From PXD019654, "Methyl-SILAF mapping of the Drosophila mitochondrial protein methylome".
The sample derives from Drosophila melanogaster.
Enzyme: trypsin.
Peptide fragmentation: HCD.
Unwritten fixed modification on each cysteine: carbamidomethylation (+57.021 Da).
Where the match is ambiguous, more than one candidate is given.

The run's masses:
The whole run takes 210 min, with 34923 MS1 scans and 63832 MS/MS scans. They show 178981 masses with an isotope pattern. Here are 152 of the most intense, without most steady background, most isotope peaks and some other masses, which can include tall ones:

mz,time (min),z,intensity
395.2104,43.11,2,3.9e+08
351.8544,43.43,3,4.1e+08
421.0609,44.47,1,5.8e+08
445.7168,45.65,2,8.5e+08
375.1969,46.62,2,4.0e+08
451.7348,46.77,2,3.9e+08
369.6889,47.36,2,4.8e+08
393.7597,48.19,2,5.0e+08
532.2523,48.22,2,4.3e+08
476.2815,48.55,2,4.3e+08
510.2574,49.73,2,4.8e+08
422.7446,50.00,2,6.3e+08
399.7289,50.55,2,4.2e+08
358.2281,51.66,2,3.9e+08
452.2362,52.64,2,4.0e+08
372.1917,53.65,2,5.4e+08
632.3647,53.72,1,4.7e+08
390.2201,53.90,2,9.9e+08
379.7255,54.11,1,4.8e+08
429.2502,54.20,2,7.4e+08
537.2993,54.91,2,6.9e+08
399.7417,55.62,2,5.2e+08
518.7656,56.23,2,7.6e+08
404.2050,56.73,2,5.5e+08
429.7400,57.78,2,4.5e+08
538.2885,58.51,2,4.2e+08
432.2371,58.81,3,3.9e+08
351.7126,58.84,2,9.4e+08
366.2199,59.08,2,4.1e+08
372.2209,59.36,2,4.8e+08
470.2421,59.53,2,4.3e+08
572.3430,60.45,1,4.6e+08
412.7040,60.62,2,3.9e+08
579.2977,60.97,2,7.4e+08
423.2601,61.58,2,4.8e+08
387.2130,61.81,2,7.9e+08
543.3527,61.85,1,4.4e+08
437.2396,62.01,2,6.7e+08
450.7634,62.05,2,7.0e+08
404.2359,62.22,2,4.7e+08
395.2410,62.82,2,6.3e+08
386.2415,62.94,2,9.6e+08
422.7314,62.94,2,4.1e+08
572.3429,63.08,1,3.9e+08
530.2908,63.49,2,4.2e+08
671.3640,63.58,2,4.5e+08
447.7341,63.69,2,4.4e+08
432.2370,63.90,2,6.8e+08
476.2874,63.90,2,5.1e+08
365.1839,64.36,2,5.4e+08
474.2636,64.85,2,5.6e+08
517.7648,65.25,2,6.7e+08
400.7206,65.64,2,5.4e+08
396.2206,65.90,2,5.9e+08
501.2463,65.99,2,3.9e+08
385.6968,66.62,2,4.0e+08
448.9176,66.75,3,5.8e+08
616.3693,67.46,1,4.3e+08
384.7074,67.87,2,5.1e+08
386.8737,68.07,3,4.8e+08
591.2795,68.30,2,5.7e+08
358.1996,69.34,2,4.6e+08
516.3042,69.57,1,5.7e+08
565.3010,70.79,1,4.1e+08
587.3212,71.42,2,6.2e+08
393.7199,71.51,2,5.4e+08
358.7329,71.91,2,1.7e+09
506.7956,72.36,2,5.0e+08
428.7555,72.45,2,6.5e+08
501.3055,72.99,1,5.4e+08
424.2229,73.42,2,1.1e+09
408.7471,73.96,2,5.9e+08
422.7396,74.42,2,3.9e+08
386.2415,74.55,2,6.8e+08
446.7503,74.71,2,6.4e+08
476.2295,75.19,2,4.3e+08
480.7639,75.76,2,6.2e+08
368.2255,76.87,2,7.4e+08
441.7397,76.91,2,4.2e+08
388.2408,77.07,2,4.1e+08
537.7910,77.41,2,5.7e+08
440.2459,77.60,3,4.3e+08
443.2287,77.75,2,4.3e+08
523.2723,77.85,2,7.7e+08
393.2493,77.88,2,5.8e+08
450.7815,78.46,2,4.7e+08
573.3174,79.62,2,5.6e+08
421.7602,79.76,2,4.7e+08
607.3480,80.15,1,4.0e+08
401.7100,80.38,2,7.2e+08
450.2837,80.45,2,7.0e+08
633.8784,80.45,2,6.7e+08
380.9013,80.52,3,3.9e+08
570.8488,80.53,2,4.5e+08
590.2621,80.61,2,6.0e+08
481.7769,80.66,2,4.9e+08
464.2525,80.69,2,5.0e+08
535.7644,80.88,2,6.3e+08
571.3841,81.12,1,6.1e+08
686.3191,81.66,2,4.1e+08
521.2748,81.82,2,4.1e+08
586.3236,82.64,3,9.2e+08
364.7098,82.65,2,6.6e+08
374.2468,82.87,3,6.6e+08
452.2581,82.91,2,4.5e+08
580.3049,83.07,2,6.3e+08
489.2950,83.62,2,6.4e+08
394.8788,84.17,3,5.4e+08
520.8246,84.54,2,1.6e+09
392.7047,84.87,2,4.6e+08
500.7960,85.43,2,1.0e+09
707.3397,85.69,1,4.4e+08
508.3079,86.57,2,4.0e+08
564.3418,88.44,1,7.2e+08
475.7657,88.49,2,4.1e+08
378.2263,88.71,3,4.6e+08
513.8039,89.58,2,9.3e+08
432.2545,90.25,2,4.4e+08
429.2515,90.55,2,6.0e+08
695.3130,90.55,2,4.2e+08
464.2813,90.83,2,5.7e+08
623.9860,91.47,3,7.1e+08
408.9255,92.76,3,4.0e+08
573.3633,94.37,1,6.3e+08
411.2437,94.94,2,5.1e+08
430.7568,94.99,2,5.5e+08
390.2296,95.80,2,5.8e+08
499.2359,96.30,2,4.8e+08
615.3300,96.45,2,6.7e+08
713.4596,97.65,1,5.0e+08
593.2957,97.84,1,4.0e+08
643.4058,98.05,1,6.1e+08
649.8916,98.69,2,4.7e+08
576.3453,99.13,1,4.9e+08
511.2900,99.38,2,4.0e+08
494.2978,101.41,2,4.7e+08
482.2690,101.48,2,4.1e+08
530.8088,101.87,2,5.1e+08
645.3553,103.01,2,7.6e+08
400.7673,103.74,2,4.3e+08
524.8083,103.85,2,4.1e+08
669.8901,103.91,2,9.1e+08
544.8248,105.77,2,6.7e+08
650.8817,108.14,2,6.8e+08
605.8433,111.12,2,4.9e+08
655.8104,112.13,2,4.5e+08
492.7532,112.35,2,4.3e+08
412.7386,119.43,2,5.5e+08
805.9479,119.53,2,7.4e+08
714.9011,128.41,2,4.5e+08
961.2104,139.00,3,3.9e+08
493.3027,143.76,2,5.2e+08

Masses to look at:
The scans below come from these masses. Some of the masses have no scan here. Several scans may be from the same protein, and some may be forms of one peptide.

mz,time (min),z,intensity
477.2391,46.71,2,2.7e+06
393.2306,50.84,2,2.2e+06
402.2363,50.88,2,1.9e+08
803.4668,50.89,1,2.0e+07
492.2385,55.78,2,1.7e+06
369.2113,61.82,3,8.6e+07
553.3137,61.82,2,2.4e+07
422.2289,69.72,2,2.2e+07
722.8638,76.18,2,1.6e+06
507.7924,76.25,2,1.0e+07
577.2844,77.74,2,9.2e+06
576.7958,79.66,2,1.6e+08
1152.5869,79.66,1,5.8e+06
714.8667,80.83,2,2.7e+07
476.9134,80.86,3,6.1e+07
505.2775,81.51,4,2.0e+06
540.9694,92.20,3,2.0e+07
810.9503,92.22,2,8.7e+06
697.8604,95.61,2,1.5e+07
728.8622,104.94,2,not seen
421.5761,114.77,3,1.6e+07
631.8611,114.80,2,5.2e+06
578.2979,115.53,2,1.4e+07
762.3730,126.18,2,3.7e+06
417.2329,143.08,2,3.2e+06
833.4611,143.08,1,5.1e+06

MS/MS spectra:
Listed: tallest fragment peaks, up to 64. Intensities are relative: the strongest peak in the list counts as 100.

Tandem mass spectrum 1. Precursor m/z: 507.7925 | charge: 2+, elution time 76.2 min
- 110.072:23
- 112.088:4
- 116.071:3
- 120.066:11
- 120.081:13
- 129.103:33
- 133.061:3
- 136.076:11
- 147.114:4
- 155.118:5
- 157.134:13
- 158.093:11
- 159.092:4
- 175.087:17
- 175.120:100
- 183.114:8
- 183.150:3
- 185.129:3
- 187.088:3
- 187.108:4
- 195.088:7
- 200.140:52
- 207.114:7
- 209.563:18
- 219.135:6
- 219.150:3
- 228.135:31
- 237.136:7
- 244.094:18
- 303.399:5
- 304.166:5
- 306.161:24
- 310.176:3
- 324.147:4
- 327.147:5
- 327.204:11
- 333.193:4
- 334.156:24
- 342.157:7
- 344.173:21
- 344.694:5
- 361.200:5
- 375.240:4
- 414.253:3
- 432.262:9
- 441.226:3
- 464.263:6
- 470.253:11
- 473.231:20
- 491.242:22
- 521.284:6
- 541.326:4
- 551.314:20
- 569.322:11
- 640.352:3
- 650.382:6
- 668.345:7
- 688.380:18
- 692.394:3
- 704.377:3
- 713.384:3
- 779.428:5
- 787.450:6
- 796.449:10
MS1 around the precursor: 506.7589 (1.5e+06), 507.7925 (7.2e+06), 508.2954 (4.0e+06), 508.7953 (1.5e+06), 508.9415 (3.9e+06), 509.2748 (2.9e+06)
Assigned peaks:
- y1 +T, 120.066
- y2 +V, 219.135
- y6, 688.380
- y6^2+, 344.694
- y7 +V, 787.450
- b2 +NL, 228.135
- b3 +V, 327.204
- b4 +H, 464.263
- b5 +G, 521.284
- b7 +FK, 796.449
- b3-17, 310.176
- b7-17, 779.428
- a2, 200.140
- internal GFK, 333.193
- internal HGF, 342.157
- internal FKV, 375.240
- internal GFKV, 432.262
- internal VHGF, 441.226
- internal HGFK, 470.253
- imm H, 110.072
- imm F, 120.081
Ranking: {"NLVHGFKVT": 0.99}

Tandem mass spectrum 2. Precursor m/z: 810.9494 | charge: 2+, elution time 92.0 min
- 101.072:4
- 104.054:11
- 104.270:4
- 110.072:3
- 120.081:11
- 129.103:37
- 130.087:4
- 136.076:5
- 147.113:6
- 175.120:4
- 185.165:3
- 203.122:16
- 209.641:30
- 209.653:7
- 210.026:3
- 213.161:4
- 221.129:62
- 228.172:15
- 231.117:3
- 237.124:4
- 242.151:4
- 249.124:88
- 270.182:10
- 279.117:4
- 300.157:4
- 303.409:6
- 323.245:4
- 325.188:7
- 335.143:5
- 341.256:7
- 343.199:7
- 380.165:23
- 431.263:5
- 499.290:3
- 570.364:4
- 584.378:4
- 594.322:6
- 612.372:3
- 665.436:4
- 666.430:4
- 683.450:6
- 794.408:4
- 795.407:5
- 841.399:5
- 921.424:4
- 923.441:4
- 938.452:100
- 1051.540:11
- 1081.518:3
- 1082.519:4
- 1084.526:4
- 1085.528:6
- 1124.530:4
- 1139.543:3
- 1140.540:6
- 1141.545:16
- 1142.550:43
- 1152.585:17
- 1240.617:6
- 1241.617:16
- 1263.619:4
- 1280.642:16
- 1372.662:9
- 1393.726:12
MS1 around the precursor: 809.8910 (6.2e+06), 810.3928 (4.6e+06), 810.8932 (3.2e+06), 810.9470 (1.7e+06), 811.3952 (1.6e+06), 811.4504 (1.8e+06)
Assigned peaks:
- y1 +R, 175.120
- y7, 841.399
- y8 +P, 938.452
- y9 +I, 1051.540
- y10 +T, 1152.585
- y11 +Q, 1280.642
- y12 +I, 1393.726
- b2 +VK, 228.172
- b3 +I, 341.256
- b5 +QT, 570.364
- b6 +I, 683.450
- y8-17, 921.424
- y11-17, 1263.619
- b3-18, 323.245
- b6-18, 665.436
- internal IQT-18, 325.188
- internal IQT, 343.199
- imm Q, 101.072
- imm F, 120.081
- imm Y, 136.076
Ranking: {"VKIQTIPGYANNFR": 0.99}

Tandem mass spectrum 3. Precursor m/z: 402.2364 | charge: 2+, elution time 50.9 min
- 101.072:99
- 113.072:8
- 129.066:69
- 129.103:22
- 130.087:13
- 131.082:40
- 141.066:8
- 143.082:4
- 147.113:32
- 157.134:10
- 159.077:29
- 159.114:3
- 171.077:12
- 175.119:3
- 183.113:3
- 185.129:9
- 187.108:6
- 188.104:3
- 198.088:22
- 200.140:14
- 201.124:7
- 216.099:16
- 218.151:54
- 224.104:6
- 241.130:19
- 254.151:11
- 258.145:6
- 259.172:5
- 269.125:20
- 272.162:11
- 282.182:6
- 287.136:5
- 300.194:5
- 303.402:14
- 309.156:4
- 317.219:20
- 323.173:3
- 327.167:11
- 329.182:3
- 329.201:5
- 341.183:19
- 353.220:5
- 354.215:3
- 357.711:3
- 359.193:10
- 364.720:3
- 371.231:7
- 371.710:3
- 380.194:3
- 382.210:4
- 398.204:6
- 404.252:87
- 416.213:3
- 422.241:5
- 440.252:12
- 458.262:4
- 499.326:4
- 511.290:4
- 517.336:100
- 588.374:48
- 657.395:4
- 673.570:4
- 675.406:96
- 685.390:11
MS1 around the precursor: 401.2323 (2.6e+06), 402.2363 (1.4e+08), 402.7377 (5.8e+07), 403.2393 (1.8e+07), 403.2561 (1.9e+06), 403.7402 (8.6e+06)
Assigned peaks:
- y1 +K, 147.113
- y2 +A, 218.151
- y3 +V, 317.219
- y4 +S, 404.252
- y5 +I, 517.336
- y5^2+, 259.172
- y6 +A, 588.374
- y7 +S, 675.406
- b2 +GA, 129.066
- b3 +S, 216.099
- b4 +A, 287.136
- y1-18, 129.103
- y1-17, 130.087
- y2-18, 200.140
- y2-17, 201.124
- y3-17, 300.194
- y5-18, 499.326
- y7-18, 657.395
- y7-18^2+, 329.201
- y8-18^2+, 364.720
- b3-18, 198.088
- b4-18, 269.125
- b5-18, 382.210
- a2, 101.072
- a3, 188.104
- internal AS-28, 131.082
- internal AS-18, 141.066
- internal AI-28, 157.134
- internal AS, 159.077
- internal SV-28, 159.114
- internal AI, 185.129
- internal SV, 187.108
- internal SAI-18, 254.151
- internal SVA, 258.145
- internal SAI, 272.162
- internal SAIS, 359.193
- internal AISV, 371.231
Ranking: {"GASAISVAK": 0.99}

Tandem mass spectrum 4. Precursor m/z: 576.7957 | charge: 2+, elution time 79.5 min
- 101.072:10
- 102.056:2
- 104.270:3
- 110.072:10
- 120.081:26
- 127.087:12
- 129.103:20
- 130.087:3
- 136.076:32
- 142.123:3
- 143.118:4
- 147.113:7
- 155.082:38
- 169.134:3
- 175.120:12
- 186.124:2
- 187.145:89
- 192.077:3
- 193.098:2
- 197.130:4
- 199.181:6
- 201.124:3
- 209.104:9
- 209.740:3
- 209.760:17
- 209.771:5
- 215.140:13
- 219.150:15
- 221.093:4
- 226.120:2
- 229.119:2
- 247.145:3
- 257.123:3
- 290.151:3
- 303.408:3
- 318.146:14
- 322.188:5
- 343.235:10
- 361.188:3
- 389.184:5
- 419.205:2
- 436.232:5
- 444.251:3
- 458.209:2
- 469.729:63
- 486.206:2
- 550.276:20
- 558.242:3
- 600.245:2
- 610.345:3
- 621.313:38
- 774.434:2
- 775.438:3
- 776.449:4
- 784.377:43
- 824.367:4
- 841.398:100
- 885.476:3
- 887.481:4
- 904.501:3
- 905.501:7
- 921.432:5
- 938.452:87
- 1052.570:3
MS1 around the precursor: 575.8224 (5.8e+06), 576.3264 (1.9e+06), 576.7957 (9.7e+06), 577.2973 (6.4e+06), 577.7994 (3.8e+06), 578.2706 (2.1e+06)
Against scan 2, the neutral mass is about 468.31 Da lighter. Shared peaks include that scan's y1, y7 and y8. Shifted by that mass: that scan's b6 to 215.140 (b2 here).
Assigned peaks:
- y1 +R, 175.120
- y2 +F, 322.188
- y3 +N, 436.232
- y4 +N, 550.276
- y5 +A, 621.313
- y6 +Y, 784.377
- y7 +G, 841.398
- y8 +P, 938.452
- y8^2+, 469.729
- b2 +TI, 215.140
- y3-17, 419.205
- y7-17, 824.367
- y8-17, 921.432
- b2-18, 197.130
- a2, 187.145
- internal PG-28, 127.087
- internal PG, 155.082
- internal GY-28, 193.098
- internal GY, 221.093
- internal PGY, 318.146
- internal PGYA, 389.184
- imm F, 120.081
- imm Y, 136.076
Ranking: {"TIPGYANNFR": 0.99}

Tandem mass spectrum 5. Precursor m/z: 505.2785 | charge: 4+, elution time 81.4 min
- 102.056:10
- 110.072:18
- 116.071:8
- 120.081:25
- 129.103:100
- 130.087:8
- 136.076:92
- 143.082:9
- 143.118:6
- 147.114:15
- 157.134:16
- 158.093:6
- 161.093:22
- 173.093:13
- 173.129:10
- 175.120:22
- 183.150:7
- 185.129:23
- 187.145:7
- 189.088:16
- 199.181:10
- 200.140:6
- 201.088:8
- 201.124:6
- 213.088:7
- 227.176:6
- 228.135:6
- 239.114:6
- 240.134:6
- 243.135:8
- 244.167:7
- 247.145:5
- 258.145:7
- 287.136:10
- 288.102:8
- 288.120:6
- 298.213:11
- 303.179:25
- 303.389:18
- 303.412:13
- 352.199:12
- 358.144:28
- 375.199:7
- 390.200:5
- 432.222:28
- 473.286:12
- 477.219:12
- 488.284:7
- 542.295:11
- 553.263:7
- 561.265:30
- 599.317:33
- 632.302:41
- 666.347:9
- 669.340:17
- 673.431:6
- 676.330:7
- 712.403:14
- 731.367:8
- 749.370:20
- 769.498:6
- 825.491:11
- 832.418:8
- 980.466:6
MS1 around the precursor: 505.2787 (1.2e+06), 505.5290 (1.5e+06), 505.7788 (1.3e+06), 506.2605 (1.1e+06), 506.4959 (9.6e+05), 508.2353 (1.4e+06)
Assigned peaks:
- y1 +R, 175.120
- y3 +GA, 303.179
- y4 +E, 432.222
- y5 +E, 561.265
- y6 +A, 632.302
- y7 +V, 731.367
- y8 +T, 832.418
- y1-17, 158.093
- imm E, 102.056
- imm H, 110.072
- imm F, 120.081
- imm Y, 136.076
Ranking: {"YKNLVHGFKVTVAEEGAR": 0.90}

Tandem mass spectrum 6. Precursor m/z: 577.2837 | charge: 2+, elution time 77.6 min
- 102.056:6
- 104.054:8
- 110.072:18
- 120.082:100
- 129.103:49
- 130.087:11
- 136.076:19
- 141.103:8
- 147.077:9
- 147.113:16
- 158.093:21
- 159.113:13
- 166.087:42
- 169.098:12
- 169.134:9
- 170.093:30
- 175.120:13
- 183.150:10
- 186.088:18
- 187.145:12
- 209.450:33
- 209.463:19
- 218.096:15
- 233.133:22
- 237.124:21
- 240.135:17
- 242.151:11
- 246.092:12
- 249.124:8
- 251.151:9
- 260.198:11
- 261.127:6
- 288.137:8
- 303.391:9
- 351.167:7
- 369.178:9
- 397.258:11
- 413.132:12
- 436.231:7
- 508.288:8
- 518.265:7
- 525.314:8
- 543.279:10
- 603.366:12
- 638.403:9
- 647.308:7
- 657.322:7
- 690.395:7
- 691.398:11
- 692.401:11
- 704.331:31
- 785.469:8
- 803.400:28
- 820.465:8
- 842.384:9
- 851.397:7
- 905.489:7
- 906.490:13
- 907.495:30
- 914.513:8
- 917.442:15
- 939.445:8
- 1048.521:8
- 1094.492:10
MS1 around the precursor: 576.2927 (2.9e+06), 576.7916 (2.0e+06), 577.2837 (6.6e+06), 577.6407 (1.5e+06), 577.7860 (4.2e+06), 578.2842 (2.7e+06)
Assigned peaks:
- y1 +F, 166.087
- y2 +A, 237.124
- y3 +N, 351.167
- b2 +M[Oxidation]L, 261.127
- b4 +KE, 518.265
- b5 +E, 647.308
- b6 +G, 704.331
- b7 +V, 803.400
- b8 +N, 917.442
- a2, 233.133
- imm E, 102.056
- imm M, 104.054
- imm F, 120.082
Ranking: {"M[Oxidation]LKEEGVNAF": 0.99}

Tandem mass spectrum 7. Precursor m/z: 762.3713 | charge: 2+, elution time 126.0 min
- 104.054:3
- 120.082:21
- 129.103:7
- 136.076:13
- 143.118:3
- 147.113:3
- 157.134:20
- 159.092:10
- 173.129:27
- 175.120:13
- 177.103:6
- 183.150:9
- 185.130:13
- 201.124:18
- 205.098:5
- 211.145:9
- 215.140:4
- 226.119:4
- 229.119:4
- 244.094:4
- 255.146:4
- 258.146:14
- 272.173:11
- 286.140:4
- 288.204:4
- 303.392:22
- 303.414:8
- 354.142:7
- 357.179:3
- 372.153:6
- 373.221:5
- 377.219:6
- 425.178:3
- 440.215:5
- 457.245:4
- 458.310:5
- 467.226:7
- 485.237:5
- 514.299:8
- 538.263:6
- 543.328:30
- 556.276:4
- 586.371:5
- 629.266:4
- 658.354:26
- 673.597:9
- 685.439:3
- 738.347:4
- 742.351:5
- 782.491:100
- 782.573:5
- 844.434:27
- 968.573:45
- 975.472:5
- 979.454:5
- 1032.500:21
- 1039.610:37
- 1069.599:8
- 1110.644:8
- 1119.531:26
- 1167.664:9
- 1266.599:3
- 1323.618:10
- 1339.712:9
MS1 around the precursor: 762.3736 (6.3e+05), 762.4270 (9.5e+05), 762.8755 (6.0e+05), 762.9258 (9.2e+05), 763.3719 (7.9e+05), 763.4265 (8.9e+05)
Assigned peaks:
- y1 +R, 175.120
- y2 +P, 272.173
- y3 +T, 373.221
- y5 +GL, 543.328
- y6 +N[Deamidated], 658.354
- y7 +W, 844.434
- y8 +M, 975.472
- y9 +G, 1032.500
- y10 +S, 1119.531
- y11 +F, 1266.599
- y12 +G, 1323.618
- b2 +SL, 201.124
- b3 +G, 258.146
- y2-17, 255.146
- a2, 173.129
- internal N[Deamidated]GL, 286.140
- imm M, 104.054
- imm F, 120.082
- imm W, 159.092
Ranking: {"SLGFSGMWN[Deamidated]GLTPR": 0.99}

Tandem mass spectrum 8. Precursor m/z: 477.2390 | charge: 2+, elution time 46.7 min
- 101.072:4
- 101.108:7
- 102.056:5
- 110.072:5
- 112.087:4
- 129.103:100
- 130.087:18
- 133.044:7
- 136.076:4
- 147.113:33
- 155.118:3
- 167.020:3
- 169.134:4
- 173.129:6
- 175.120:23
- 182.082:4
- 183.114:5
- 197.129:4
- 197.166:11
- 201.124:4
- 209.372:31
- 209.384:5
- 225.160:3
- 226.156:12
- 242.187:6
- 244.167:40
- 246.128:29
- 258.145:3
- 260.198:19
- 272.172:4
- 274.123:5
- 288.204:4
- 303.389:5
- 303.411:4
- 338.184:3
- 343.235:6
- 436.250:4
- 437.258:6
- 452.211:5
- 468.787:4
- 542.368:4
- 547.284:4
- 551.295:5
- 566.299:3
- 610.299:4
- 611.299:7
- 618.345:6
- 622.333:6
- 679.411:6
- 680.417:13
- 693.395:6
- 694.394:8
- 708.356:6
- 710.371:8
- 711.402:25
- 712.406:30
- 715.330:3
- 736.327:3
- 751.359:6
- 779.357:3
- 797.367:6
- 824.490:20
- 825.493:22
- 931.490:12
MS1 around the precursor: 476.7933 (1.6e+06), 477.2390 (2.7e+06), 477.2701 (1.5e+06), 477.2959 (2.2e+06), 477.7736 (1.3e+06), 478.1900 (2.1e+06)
Assigned peaks: no assignments
Ranking: none found

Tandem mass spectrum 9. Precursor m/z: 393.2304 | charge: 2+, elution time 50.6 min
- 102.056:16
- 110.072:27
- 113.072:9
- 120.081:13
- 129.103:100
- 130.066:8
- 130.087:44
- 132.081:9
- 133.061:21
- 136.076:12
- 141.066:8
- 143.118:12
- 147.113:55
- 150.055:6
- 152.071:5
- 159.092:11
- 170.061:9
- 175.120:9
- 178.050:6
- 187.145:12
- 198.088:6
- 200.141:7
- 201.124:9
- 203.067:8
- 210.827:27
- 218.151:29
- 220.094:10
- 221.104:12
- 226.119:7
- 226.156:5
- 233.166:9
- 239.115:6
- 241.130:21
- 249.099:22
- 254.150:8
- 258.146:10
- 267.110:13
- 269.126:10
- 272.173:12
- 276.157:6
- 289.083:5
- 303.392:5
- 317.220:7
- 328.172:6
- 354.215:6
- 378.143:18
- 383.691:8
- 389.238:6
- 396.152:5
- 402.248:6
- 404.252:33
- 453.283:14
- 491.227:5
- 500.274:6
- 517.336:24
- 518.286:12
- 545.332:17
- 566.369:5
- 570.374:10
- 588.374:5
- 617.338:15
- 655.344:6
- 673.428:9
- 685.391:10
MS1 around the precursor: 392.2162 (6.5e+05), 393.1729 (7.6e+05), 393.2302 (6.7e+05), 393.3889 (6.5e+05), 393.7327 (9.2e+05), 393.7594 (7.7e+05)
Compared with scan 3, the neutral mass is about 18.01 Da lighter. Recurring here: scan 3's y1, y2, y3, y4, y5 and y6. Shifted by that mass: that scan's b3 to 198.088, b4 to 269.126.
Assigned peaks:
- y1 +K, 147.113
- y2 +A, 218.151
- y3 +V, 317.220
- y4 +S, 404.252
- y5 +I, 517.336
- y6 +A, 588.374
- b3 +GAS[Dehydrated], 198.088
- b4 +A, 269.126
- y1-18, 129.103
- y1-17, 130.087
- y2-18, 200.141
- y2-17, 201.124
- a4, 241.130
- internal S[Dehydrated]AI, 254.150
- internal SVA, 258.146
Ranking: {"GAS[Dehydrated]AISVAK": 0.85, "none of these": 0.15}

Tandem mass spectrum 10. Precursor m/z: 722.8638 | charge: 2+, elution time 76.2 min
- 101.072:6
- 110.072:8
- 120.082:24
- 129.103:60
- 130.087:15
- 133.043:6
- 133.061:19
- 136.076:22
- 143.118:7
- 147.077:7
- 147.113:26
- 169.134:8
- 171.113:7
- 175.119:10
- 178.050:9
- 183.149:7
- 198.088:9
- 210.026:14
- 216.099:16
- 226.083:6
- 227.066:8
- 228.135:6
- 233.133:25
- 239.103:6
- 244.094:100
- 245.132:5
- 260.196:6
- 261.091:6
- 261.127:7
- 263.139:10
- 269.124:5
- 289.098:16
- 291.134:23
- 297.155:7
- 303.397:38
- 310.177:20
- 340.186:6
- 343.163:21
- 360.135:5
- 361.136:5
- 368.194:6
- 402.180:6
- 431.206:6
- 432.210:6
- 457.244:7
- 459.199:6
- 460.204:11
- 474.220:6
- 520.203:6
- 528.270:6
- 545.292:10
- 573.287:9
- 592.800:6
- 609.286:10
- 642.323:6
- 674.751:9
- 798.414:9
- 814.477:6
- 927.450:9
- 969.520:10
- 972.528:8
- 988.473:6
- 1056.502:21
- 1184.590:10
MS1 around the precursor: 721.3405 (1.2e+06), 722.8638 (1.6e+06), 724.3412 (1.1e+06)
Relative to scan 6, this peptide measures about 291.16 Da heavier. Shared peaks include that scan's b2. Shifted by that mass: that scan's y1 to 457.244 (y3 here), y3 to 642.323 (y5 here).
Assigned peaks:
- y1 +K, 147.113
- y2 +Y, 310.177
- y3 +F, 457.244
- y5 +NA, 642.323
- y7 +GV, 798.414
- y8 +E, 927.450
- y9 +E, 1056.502
- y10 +K, 1184.590
- y10^2+, 592.800
- b2 +M[Oxidation]L, 261.127
- b9, 988.473
- y1-18, 129.103
- y1-17, 130.087
- a2, 233.133
- imm F, 120.082
- imm Y, 136.076
Ranking: {"M[Oxidation]LKEEGVNAFYK": 0.99}

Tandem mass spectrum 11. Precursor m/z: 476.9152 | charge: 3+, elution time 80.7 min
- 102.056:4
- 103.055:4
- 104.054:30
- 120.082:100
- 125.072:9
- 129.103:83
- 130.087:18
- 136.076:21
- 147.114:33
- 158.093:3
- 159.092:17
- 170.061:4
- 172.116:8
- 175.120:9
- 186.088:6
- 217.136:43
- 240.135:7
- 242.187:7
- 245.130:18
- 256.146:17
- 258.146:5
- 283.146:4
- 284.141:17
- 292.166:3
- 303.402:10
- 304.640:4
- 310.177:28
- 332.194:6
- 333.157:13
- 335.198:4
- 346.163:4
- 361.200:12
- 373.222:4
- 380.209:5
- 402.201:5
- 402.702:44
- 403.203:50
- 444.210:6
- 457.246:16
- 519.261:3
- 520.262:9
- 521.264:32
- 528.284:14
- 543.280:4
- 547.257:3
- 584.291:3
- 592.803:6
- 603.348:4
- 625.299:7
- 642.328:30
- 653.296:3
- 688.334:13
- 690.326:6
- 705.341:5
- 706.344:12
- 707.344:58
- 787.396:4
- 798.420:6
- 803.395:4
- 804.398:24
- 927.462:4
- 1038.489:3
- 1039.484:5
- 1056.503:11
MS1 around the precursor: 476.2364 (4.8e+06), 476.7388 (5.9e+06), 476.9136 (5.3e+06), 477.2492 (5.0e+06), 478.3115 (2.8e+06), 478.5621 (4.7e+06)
Compared with scan 10, this peptide measures about 15.99 Da lighter. Recurring here: scan 10's y1, y2, y3, y5, y7, y8, y9 and y10^2+. Moved by the same mass: that scan's b2 to 245.130.
Assigned peaks:
- y1 +K, 147.114
- y2 +Y, 310.177
- y3 +F, 457.246
- y4 +A, 528.284
- y5 +N, 642.328
- y7 +GV, 798.420
- y8 +E, 927.462
- y9 +E, 1056.503
- y10^2+ +K, 592.803
- b2 +ML, 245.130
- b6, 688.334
- b7 +V, 787.396
- y1-18, 129.103
- y1-17, 130.087
- y2-18, 292.166
- y5-17, 625.299
- y9-18, 1038.489
- y9-17, 1039.484
- y10-17^2+, 584.291
- a2, 217.136
- internal NA-28, 158.093
- internal NA, 186.088
- internal KE-18, 240.135
- internal LK, 242.187
- internal KE, 258.146
- internal NAF, 333.157
- internal KEEG, 444.210
- imm E, 102.056
- imm M, 104.054
- imm F, 120.082
- imm Y, 136.076
Ranking: {"MLKEEGVNAFYK": 0.99}

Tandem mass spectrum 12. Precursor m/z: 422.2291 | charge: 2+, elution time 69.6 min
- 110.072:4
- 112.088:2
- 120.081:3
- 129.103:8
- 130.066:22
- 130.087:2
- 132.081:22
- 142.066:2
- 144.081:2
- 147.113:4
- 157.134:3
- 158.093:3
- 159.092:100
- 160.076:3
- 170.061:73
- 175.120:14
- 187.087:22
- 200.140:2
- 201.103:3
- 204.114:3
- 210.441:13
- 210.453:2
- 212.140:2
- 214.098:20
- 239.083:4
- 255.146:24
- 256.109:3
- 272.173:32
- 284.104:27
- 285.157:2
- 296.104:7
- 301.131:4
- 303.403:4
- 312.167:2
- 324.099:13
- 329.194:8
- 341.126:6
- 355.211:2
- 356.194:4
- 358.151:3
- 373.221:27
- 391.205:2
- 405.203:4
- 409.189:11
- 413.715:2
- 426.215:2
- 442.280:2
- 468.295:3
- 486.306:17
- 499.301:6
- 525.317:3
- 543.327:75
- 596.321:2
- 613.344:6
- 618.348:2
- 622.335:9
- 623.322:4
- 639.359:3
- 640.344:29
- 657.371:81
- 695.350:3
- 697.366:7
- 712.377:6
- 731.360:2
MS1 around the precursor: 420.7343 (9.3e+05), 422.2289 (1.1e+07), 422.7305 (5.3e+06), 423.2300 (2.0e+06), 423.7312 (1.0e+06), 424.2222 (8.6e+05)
Compared with scan 7, the neutral mass is about 680.28 Da lighter. Shared peaks include scan 7's y1, y2, y3 and y5.
Assigned peaks:
- y1 +R, 175.120
- y2 +P, 272.173
- y3 +T, 373.221
- y4 +L, 486.306
- y5 +G, 543.327
- y6 +N, 657.371
- b2 +WN, 301.131
- b3 +G, 358.151
- y1-17, 158.093
- y2-17, 255.146
- y3-18, 355.211
- y3-17, 356.194
- y4-18, 468.295
- y5-18, 525.317
- y6-18, 639.359
- y6-17, 640.344
- b2-17, 284.104
- b3-17, 341.126
- precursor-17^2+, 413.715
- internal NGL, 285.157
- imm R-17, 112.088
- imm W, 159.092
Ranking: {"WNGLTPR": 0.99}

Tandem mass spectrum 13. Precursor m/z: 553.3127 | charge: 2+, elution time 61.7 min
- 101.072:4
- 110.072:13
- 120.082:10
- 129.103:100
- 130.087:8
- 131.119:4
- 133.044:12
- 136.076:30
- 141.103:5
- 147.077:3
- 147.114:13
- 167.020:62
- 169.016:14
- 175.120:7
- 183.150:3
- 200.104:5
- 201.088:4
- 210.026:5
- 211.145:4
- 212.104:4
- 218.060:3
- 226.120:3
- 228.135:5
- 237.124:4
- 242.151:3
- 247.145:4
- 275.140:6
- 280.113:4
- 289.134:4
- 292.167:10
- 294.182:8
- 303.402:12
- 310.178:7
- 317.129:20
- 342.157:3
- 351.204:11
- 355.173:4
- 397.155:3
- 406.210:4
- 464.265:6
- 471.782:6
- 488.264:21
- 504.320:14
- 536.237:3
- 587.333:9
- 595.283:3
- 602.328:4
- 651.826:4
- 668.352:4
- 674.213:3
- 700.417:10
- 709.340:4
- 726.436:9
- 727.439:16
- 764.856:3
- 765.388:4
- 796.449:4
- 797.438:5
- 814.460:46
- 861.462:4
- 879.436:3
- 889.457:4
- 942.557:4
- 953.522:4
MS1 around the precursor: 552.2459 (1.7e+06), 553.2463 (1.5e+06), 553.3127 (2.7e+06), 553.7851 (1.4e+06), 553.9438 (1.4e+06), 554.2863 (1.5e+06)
Assigned peaks:
- y1 +K, 147.114
- y2 +F, 294.182
- y3 +G, 351.204
- y4 +H, 488.264
- y5 +V, 587.333
- y6 +L, 700.417
- y7 +N, 814.460
- y8 +K, 942.557
- y8^2+, 471.782
- b2 +YK, 292.167
- b3 +N, 406.210
- y1-18, 129.103
- y1-17, 130.087
- y7-17, 797.438
- b2-17, 275.140
- internal HGF, 342.157
- internal NLVH, 464.265
- imm H, 110.072
- imm F, 120.082
- imm Y, 136.076
Ranking: {"YKNLVHGFK": 0.99}

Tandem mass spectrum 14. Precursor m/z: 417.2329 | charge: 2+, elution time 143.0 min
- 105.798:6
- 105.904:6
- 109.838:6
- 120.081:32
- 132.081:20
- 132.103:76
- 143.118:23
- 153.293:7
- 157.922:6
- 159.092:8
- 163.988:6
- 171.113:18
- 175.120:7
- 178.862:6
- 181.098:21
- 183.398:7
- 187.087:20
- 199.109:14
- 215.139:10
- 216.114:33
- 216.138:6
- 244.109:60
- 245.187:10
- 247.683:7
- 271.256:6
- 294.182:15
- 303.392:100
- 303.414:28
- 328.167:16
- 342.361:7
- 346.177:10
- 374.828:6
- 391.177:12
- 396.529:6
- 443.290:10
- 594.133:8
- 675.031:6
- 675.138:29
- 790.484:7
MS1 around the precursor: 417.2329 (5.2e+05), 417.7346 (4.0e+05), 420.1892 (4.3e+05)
Assigned peaks:
- y1 +L, 132.103
- y2 +L, 245.187
- y4 +PT, 443.290
- b2 +GW, 244.109
- b3 +F, 391.177
- a2, 216.114
- internal FPT-18, 328.167
- internal FPT, 346.177
- imm F, 120.081
- imm W, 159.092
Ranking: {"GWFPTLL": 0.90}

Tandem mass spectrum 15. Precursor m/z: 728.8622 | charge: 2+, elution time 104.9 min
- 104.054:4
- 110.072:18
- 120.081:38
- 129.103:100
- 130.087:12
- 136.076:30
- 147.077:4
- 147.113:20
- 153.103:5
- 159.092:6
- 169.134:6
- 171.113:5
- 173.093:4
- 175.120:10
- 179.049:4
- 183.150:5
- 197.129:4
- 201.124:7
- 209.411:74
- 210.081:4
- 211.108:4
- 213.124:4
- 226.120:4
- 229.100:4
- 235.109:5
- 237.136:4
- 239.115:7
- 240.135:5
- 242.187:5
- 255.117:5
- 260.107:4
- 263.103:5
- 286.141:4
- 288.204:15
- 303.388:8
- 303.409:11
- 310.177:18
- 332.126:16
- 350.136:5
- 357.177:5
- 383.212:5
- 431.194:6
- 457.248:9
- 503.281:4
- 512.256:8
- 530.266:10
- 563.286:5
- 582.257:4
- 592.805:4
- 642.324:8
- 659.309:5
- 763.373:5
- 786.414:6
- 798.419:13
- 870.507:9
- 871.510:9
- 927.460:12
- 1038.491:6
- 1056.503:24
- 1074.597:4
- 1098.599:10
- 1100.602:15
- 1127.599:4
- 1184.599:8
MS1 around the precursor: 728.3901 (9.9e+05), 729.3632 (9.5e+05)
Relative to scan 11, this peptide measures about 27.99 Da heavier. Shared peaks include that scan's y1, y2, y3, y5, y7, y8, y9 and y10^2+.
Assigned peaks:
- y1 +K, 147.113
- y2 +Y, 310.177
- y3 +F, 457.248
- y5 +NA, 642.324
- y7 +GV, 798.419
- y8 +E, 927.460
- y9 +E, 1056.503
- y10 +K, 1184.599
- y10^2+, 592.805
- b4, 530.266
- b5 +E, 659.309
- y1-18, 129.103
- y1-17, 130.087
- y9-18, 1038.491
- b2-18, 255.117
- b3-18, 383.212
- b4-18, 512.256
- internal EGV, 286.141
- imm M, 104.054
- imm F, 120.081
- imm Y, 136.076
Ranking: {"[Formyl]-MLKEEGVNAFYK": 0.85, "none of these": 0.15}

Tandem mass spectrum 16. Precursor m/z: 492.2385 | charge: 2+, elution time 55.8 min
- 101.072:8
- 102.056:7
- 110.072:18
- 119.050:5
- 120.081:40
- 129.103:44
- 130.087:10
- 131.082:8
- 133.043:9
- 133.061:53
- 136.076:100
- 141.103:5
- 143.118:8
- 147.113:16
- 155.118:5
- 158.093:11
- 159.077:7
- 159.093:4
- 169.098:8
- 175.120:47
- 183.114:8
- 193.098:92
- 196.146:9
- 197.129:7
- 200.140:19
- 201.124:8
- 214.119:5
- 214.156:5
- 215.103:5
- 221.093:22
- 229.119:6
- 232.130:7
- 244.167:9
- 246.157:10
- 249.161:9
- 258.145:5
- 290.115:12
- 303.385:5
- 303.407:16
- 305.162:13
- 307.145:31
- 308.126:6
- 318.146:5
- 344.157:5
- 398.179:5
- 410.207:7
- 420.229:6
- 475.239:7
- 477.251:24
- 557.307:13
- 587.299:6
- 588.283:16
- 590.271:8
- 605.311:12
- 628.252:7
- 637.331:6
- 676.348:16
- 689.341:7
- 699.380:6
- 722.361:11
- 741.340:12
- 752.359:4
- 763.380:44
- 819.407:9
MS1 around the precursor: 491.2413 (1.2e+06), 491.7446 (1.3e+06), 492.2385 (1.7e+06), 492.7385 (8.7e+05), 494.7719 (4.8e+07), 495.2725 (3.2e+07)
Assigned peaks:
- y1 +K, 147.113
- y2 +C, 307.145
- y3 +L, 420.229
- y4 +G, 477.251
- y5 +Q, 605.311
- y6 +A, 676.348
- y7 +S, 763.380
- b2 +GY, 221.093
- b3 +S, 308.126
- y1-18, 129.103
- y1-17, 130.087
- y5-17, 588.283
- b3-18, 290.115
- a2, 193.098
- internal SA-28, 131.082
- internal SA, 159.077
- internal SAQG, 344.157
- imm Q, 101.072
- imm C(cam), 133.043
- imm Y, 136.076
Ranking: {"GYSAQGLCK": 0.99}

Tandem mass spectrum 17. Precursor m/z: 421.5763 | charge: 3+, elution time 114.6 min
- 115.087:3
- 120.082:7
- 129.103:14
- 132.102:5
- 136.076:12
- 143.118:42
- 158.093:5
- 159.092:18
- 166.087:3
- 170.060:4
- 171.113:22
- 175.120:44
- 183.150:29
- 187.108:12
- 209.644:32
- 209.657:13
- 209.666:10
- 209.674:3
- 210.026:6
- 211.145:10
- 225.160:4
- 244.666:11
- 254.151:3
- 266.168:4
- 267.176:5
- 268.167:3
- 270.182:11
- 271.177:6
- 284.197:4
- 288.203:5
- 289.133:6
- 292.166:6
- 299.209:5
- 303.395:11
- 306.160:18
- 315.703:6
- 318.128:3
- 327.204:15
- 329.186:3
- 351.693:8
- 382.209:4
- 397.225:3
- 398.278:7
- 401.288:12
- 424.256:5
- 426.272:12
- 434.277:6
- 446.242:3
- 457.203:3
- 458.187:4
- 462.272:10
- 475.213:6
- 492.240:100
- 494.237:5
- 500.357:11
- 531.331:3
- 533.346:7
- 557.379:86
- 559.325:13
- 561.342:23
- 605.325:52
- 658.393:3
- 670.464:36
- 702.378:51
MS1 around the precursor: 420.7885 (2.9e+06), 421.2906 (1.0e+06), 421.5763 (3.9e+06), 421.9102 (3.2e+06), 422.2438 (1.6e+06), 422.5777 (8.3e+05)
Assigned peaks:
- y1 +R, 175.120
- y2 +M, 306.160
- y3 +W, 492.240
- y4 +L, 605.325
- y5 +P, 702.378
- y5^2+, 351.693
- b2 +YK, 292.166
- b4 +GL, 462.272
- b5 +V, 561.342
- b6 +P, 658.393
- y1-17, 158.093
- y2-17, 289.133
- y3-17, 475.213
- a4, 434.277
- a5, 533.346
- internal GL-28, 143.118
- internal GL, 171.113
- internal PL-28, 183.150
- internal PL, 211.145
- internal GLV, 270.182
- internal KGL, 299.209
- internal WM, 318.128
- internal PLW, 397.225
- internal KGLV, 398.278
- imm Y, 136.076
- imm W, 159.092
Ranking: {"YKGLVPLWMR": 0.99}

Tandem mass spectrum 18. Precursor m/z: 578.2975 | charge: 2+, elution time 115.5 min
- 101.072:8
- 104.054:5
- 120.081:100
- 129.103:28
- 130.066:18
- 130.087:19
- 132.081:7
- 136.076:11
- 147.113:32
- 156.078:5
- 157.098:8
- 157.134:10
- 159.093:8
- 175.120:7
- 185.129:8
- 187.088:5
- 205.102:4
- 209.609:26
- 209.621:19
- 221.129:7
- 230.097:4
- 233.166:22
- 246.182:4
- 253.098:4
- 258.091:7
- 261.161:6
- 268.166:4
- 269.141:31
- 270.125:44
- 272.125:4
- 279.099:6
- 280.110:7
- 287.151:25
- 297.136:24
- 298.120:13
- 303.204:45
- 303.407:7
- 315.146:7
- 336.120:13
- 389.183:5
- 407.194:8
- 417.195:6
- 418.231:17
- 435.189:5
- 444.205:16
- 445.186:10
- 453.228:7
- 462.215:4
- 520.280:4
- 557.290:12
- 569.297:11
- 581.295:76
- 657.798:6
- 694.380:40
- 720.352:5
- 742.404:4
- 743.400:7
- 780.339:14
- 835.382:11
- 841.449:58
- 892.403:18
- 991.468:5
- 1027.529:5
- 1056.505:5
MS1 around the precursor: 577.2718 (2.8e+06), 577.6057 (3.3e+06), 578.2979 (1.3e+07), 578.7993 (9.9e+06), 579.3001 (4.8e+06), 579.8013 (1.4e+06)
Assigned peaks:
- y1 +K, 147.113
- y2 +V, 246.182
- y3 +G, 303.204
- y4 +D, 418.231
- y4^2+, 209.621
- y5 +Y, 581.295
- y6 +I, 694.380
- y7 +F, 841.449
- y8 +W, 1027.529
- b2 +QW, 315.146
- b3 +F, 462.215
- y1-18, 129.103
- y1-17, 130.087
- b2-18, 297.136
- b2-17, 298.120
- b3-18, 444.205
- b3-17, 445.186
- b4-18, 557.290
- b5-18, 720.352
- b6-18, 835.382
- b7-18, 892.403
- b8-18, 991.468
- a1, 101.072
- a2, 287.151
- precursor-18^2+, 569.297
- internal GV, 157.098
- internal FI-28, 233.166
- internal FI, 261.161
- internal DGV, 272.125
- internal YD, 279.099
- internal YDG, 336.120
- internal YDGV, 435.189
- imm F, 120.081
- imm Y, 136.076
- imm W, 159.093
Ranking: {"QWFIYDGVK": 0.99}

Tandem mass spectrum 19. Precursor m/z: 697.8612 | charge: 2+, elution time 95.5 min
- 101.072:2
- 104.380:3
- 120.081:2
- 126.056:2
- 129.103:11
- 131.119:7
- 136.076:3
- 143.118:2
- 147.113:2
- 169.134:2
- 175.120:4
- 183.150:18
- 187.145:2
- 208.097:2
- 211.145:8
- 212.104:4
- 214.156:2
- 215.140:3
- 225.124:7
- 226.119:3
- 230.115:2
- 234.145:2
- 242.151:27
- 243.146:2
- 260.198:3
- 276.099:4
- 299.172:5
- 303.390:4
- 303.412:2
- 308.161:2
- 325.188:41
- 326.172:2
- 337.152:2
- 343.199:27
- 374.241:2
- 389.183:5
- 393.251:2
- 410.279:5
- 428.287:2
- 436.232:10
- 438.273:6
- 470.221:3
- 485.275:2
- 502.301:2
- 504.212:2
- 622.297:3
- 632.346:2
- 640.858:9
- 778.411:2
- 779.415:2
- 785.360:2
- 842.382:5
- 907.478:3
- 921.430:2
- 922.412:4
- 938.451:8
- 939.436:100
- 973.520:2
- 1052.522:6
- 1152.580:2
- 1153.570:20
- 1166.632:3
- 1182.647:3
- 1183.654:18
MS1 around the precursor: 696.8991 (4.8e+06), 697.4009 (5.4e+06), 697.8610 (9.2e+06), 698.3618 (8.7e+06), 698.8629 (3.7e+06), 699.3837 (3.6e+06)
Assigned peaks:
- y1 +R, 175.120
- y3 +NF, 436.232
- y5 +AN[Deamidated], 622.297
- y6 +Y, 785.360
- y7 +G, 842.382
- y8 +P, 939.436
- y8^2+, 470.221
- y9 +I, 1052.522
- y10 +T, 1153.570
- b2 +IQ, 242.151
- b3 +T, 343.199
- y8-17, 922.412
- b2-17, 225.124
- b3-18, 325.188
- b3-17, 326.172
- b4-18, 438.273
- a2, 214.156
- internal IP-28, 183.150
- internal TI-28, 187.145
- internal IP, 211.145
- internal QT-18, 212.104
- internal TI, 215.140
- internal QT, 230.115
- internal PGYA, 389.183
- internal PGYAN[Deamidated], 504.212
- imm Q, 101.072
- imm F, 120.081
- imm Y, 136.076
Ranking: {"IQTIPGYAN[Deamidated]NFR": 0.95}

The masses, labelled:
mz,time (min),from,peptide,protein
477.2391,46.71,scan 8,unlabelled,-
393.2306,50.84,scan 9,GAS[Dehydrated]AISVAK,Mpcp2
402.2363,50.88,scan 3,GASAISVAK,Mpcp2
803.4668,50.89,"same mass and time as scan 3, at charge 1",GASAISVAK,Mpcp2
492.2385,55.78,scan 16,GYSAQGLCK,Mpcp2
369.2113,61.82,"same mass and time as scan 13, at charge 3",YKNLVHGFK,Mpcp2
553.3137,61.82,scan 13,YKNLVHGFK,Mpcp2
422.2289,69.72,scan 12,WNGLTPR,Mpcp2
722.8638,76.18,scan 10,M[Oxidation]LKEEGVNAFYK,Mpcp2
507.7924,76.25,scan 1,NLVHGFKVT,Mpcp2
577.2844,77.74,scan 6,M[Oxidation]LKEEGVNAF,Mpcp2
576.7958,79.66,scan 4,TIPGYANNFR,Mpcp2
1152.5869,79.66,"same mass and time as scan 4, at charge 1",TIPGYANNFR,Mpcp2
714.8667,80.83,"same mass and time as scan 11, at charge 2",MLKEEGVNAFYK,Mpcp2
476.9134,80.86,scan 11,MLKEEGVNAFYK,Mpcp2
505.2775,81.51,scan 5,YKNLVHGFKVTVAEEGAR,Mpcp2
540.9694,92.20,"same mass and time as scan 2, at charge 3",VKIQTIPGYANNFR,Mpcp2
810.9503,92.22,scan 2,VKIQTIPGYANNFR,Mpcp2
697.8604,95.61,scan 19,IQTIPGYAN[Deamidated]NFR,Mpcp2
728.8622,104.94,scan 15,[Formyl]-MLKEEGVNAFYK,Mpcp2
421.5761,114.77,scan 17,YKGLVPLWMR,Mpcp2
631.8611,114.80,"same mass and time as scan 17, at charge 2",YKGLVPLWMR,Mpcp2
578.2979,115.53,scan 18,QWFIYDGVK,Mpcp2
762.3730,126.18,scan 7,SLGFSGMWN[Deamidated]GLTPR,Mpcp2
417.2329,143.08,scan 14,GWFPTLL,Mpcp2
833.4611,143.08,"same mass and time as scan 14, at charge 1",GWFPTLL,Mpcp2

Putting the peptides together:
- Scans 1, 2, 3, 4, 5, 6, 7, 9, 10, 11, 12, 13, 14, 15, 16, 17, 18 and 19: 15 peptides of Phosphate carrier protein, mitochondrial (Mpcp2, Q9XZE4). These scans cover residues 97-114, 119-134, 185-198, 204-223, 293-315 and 326-334 of its 356 residues.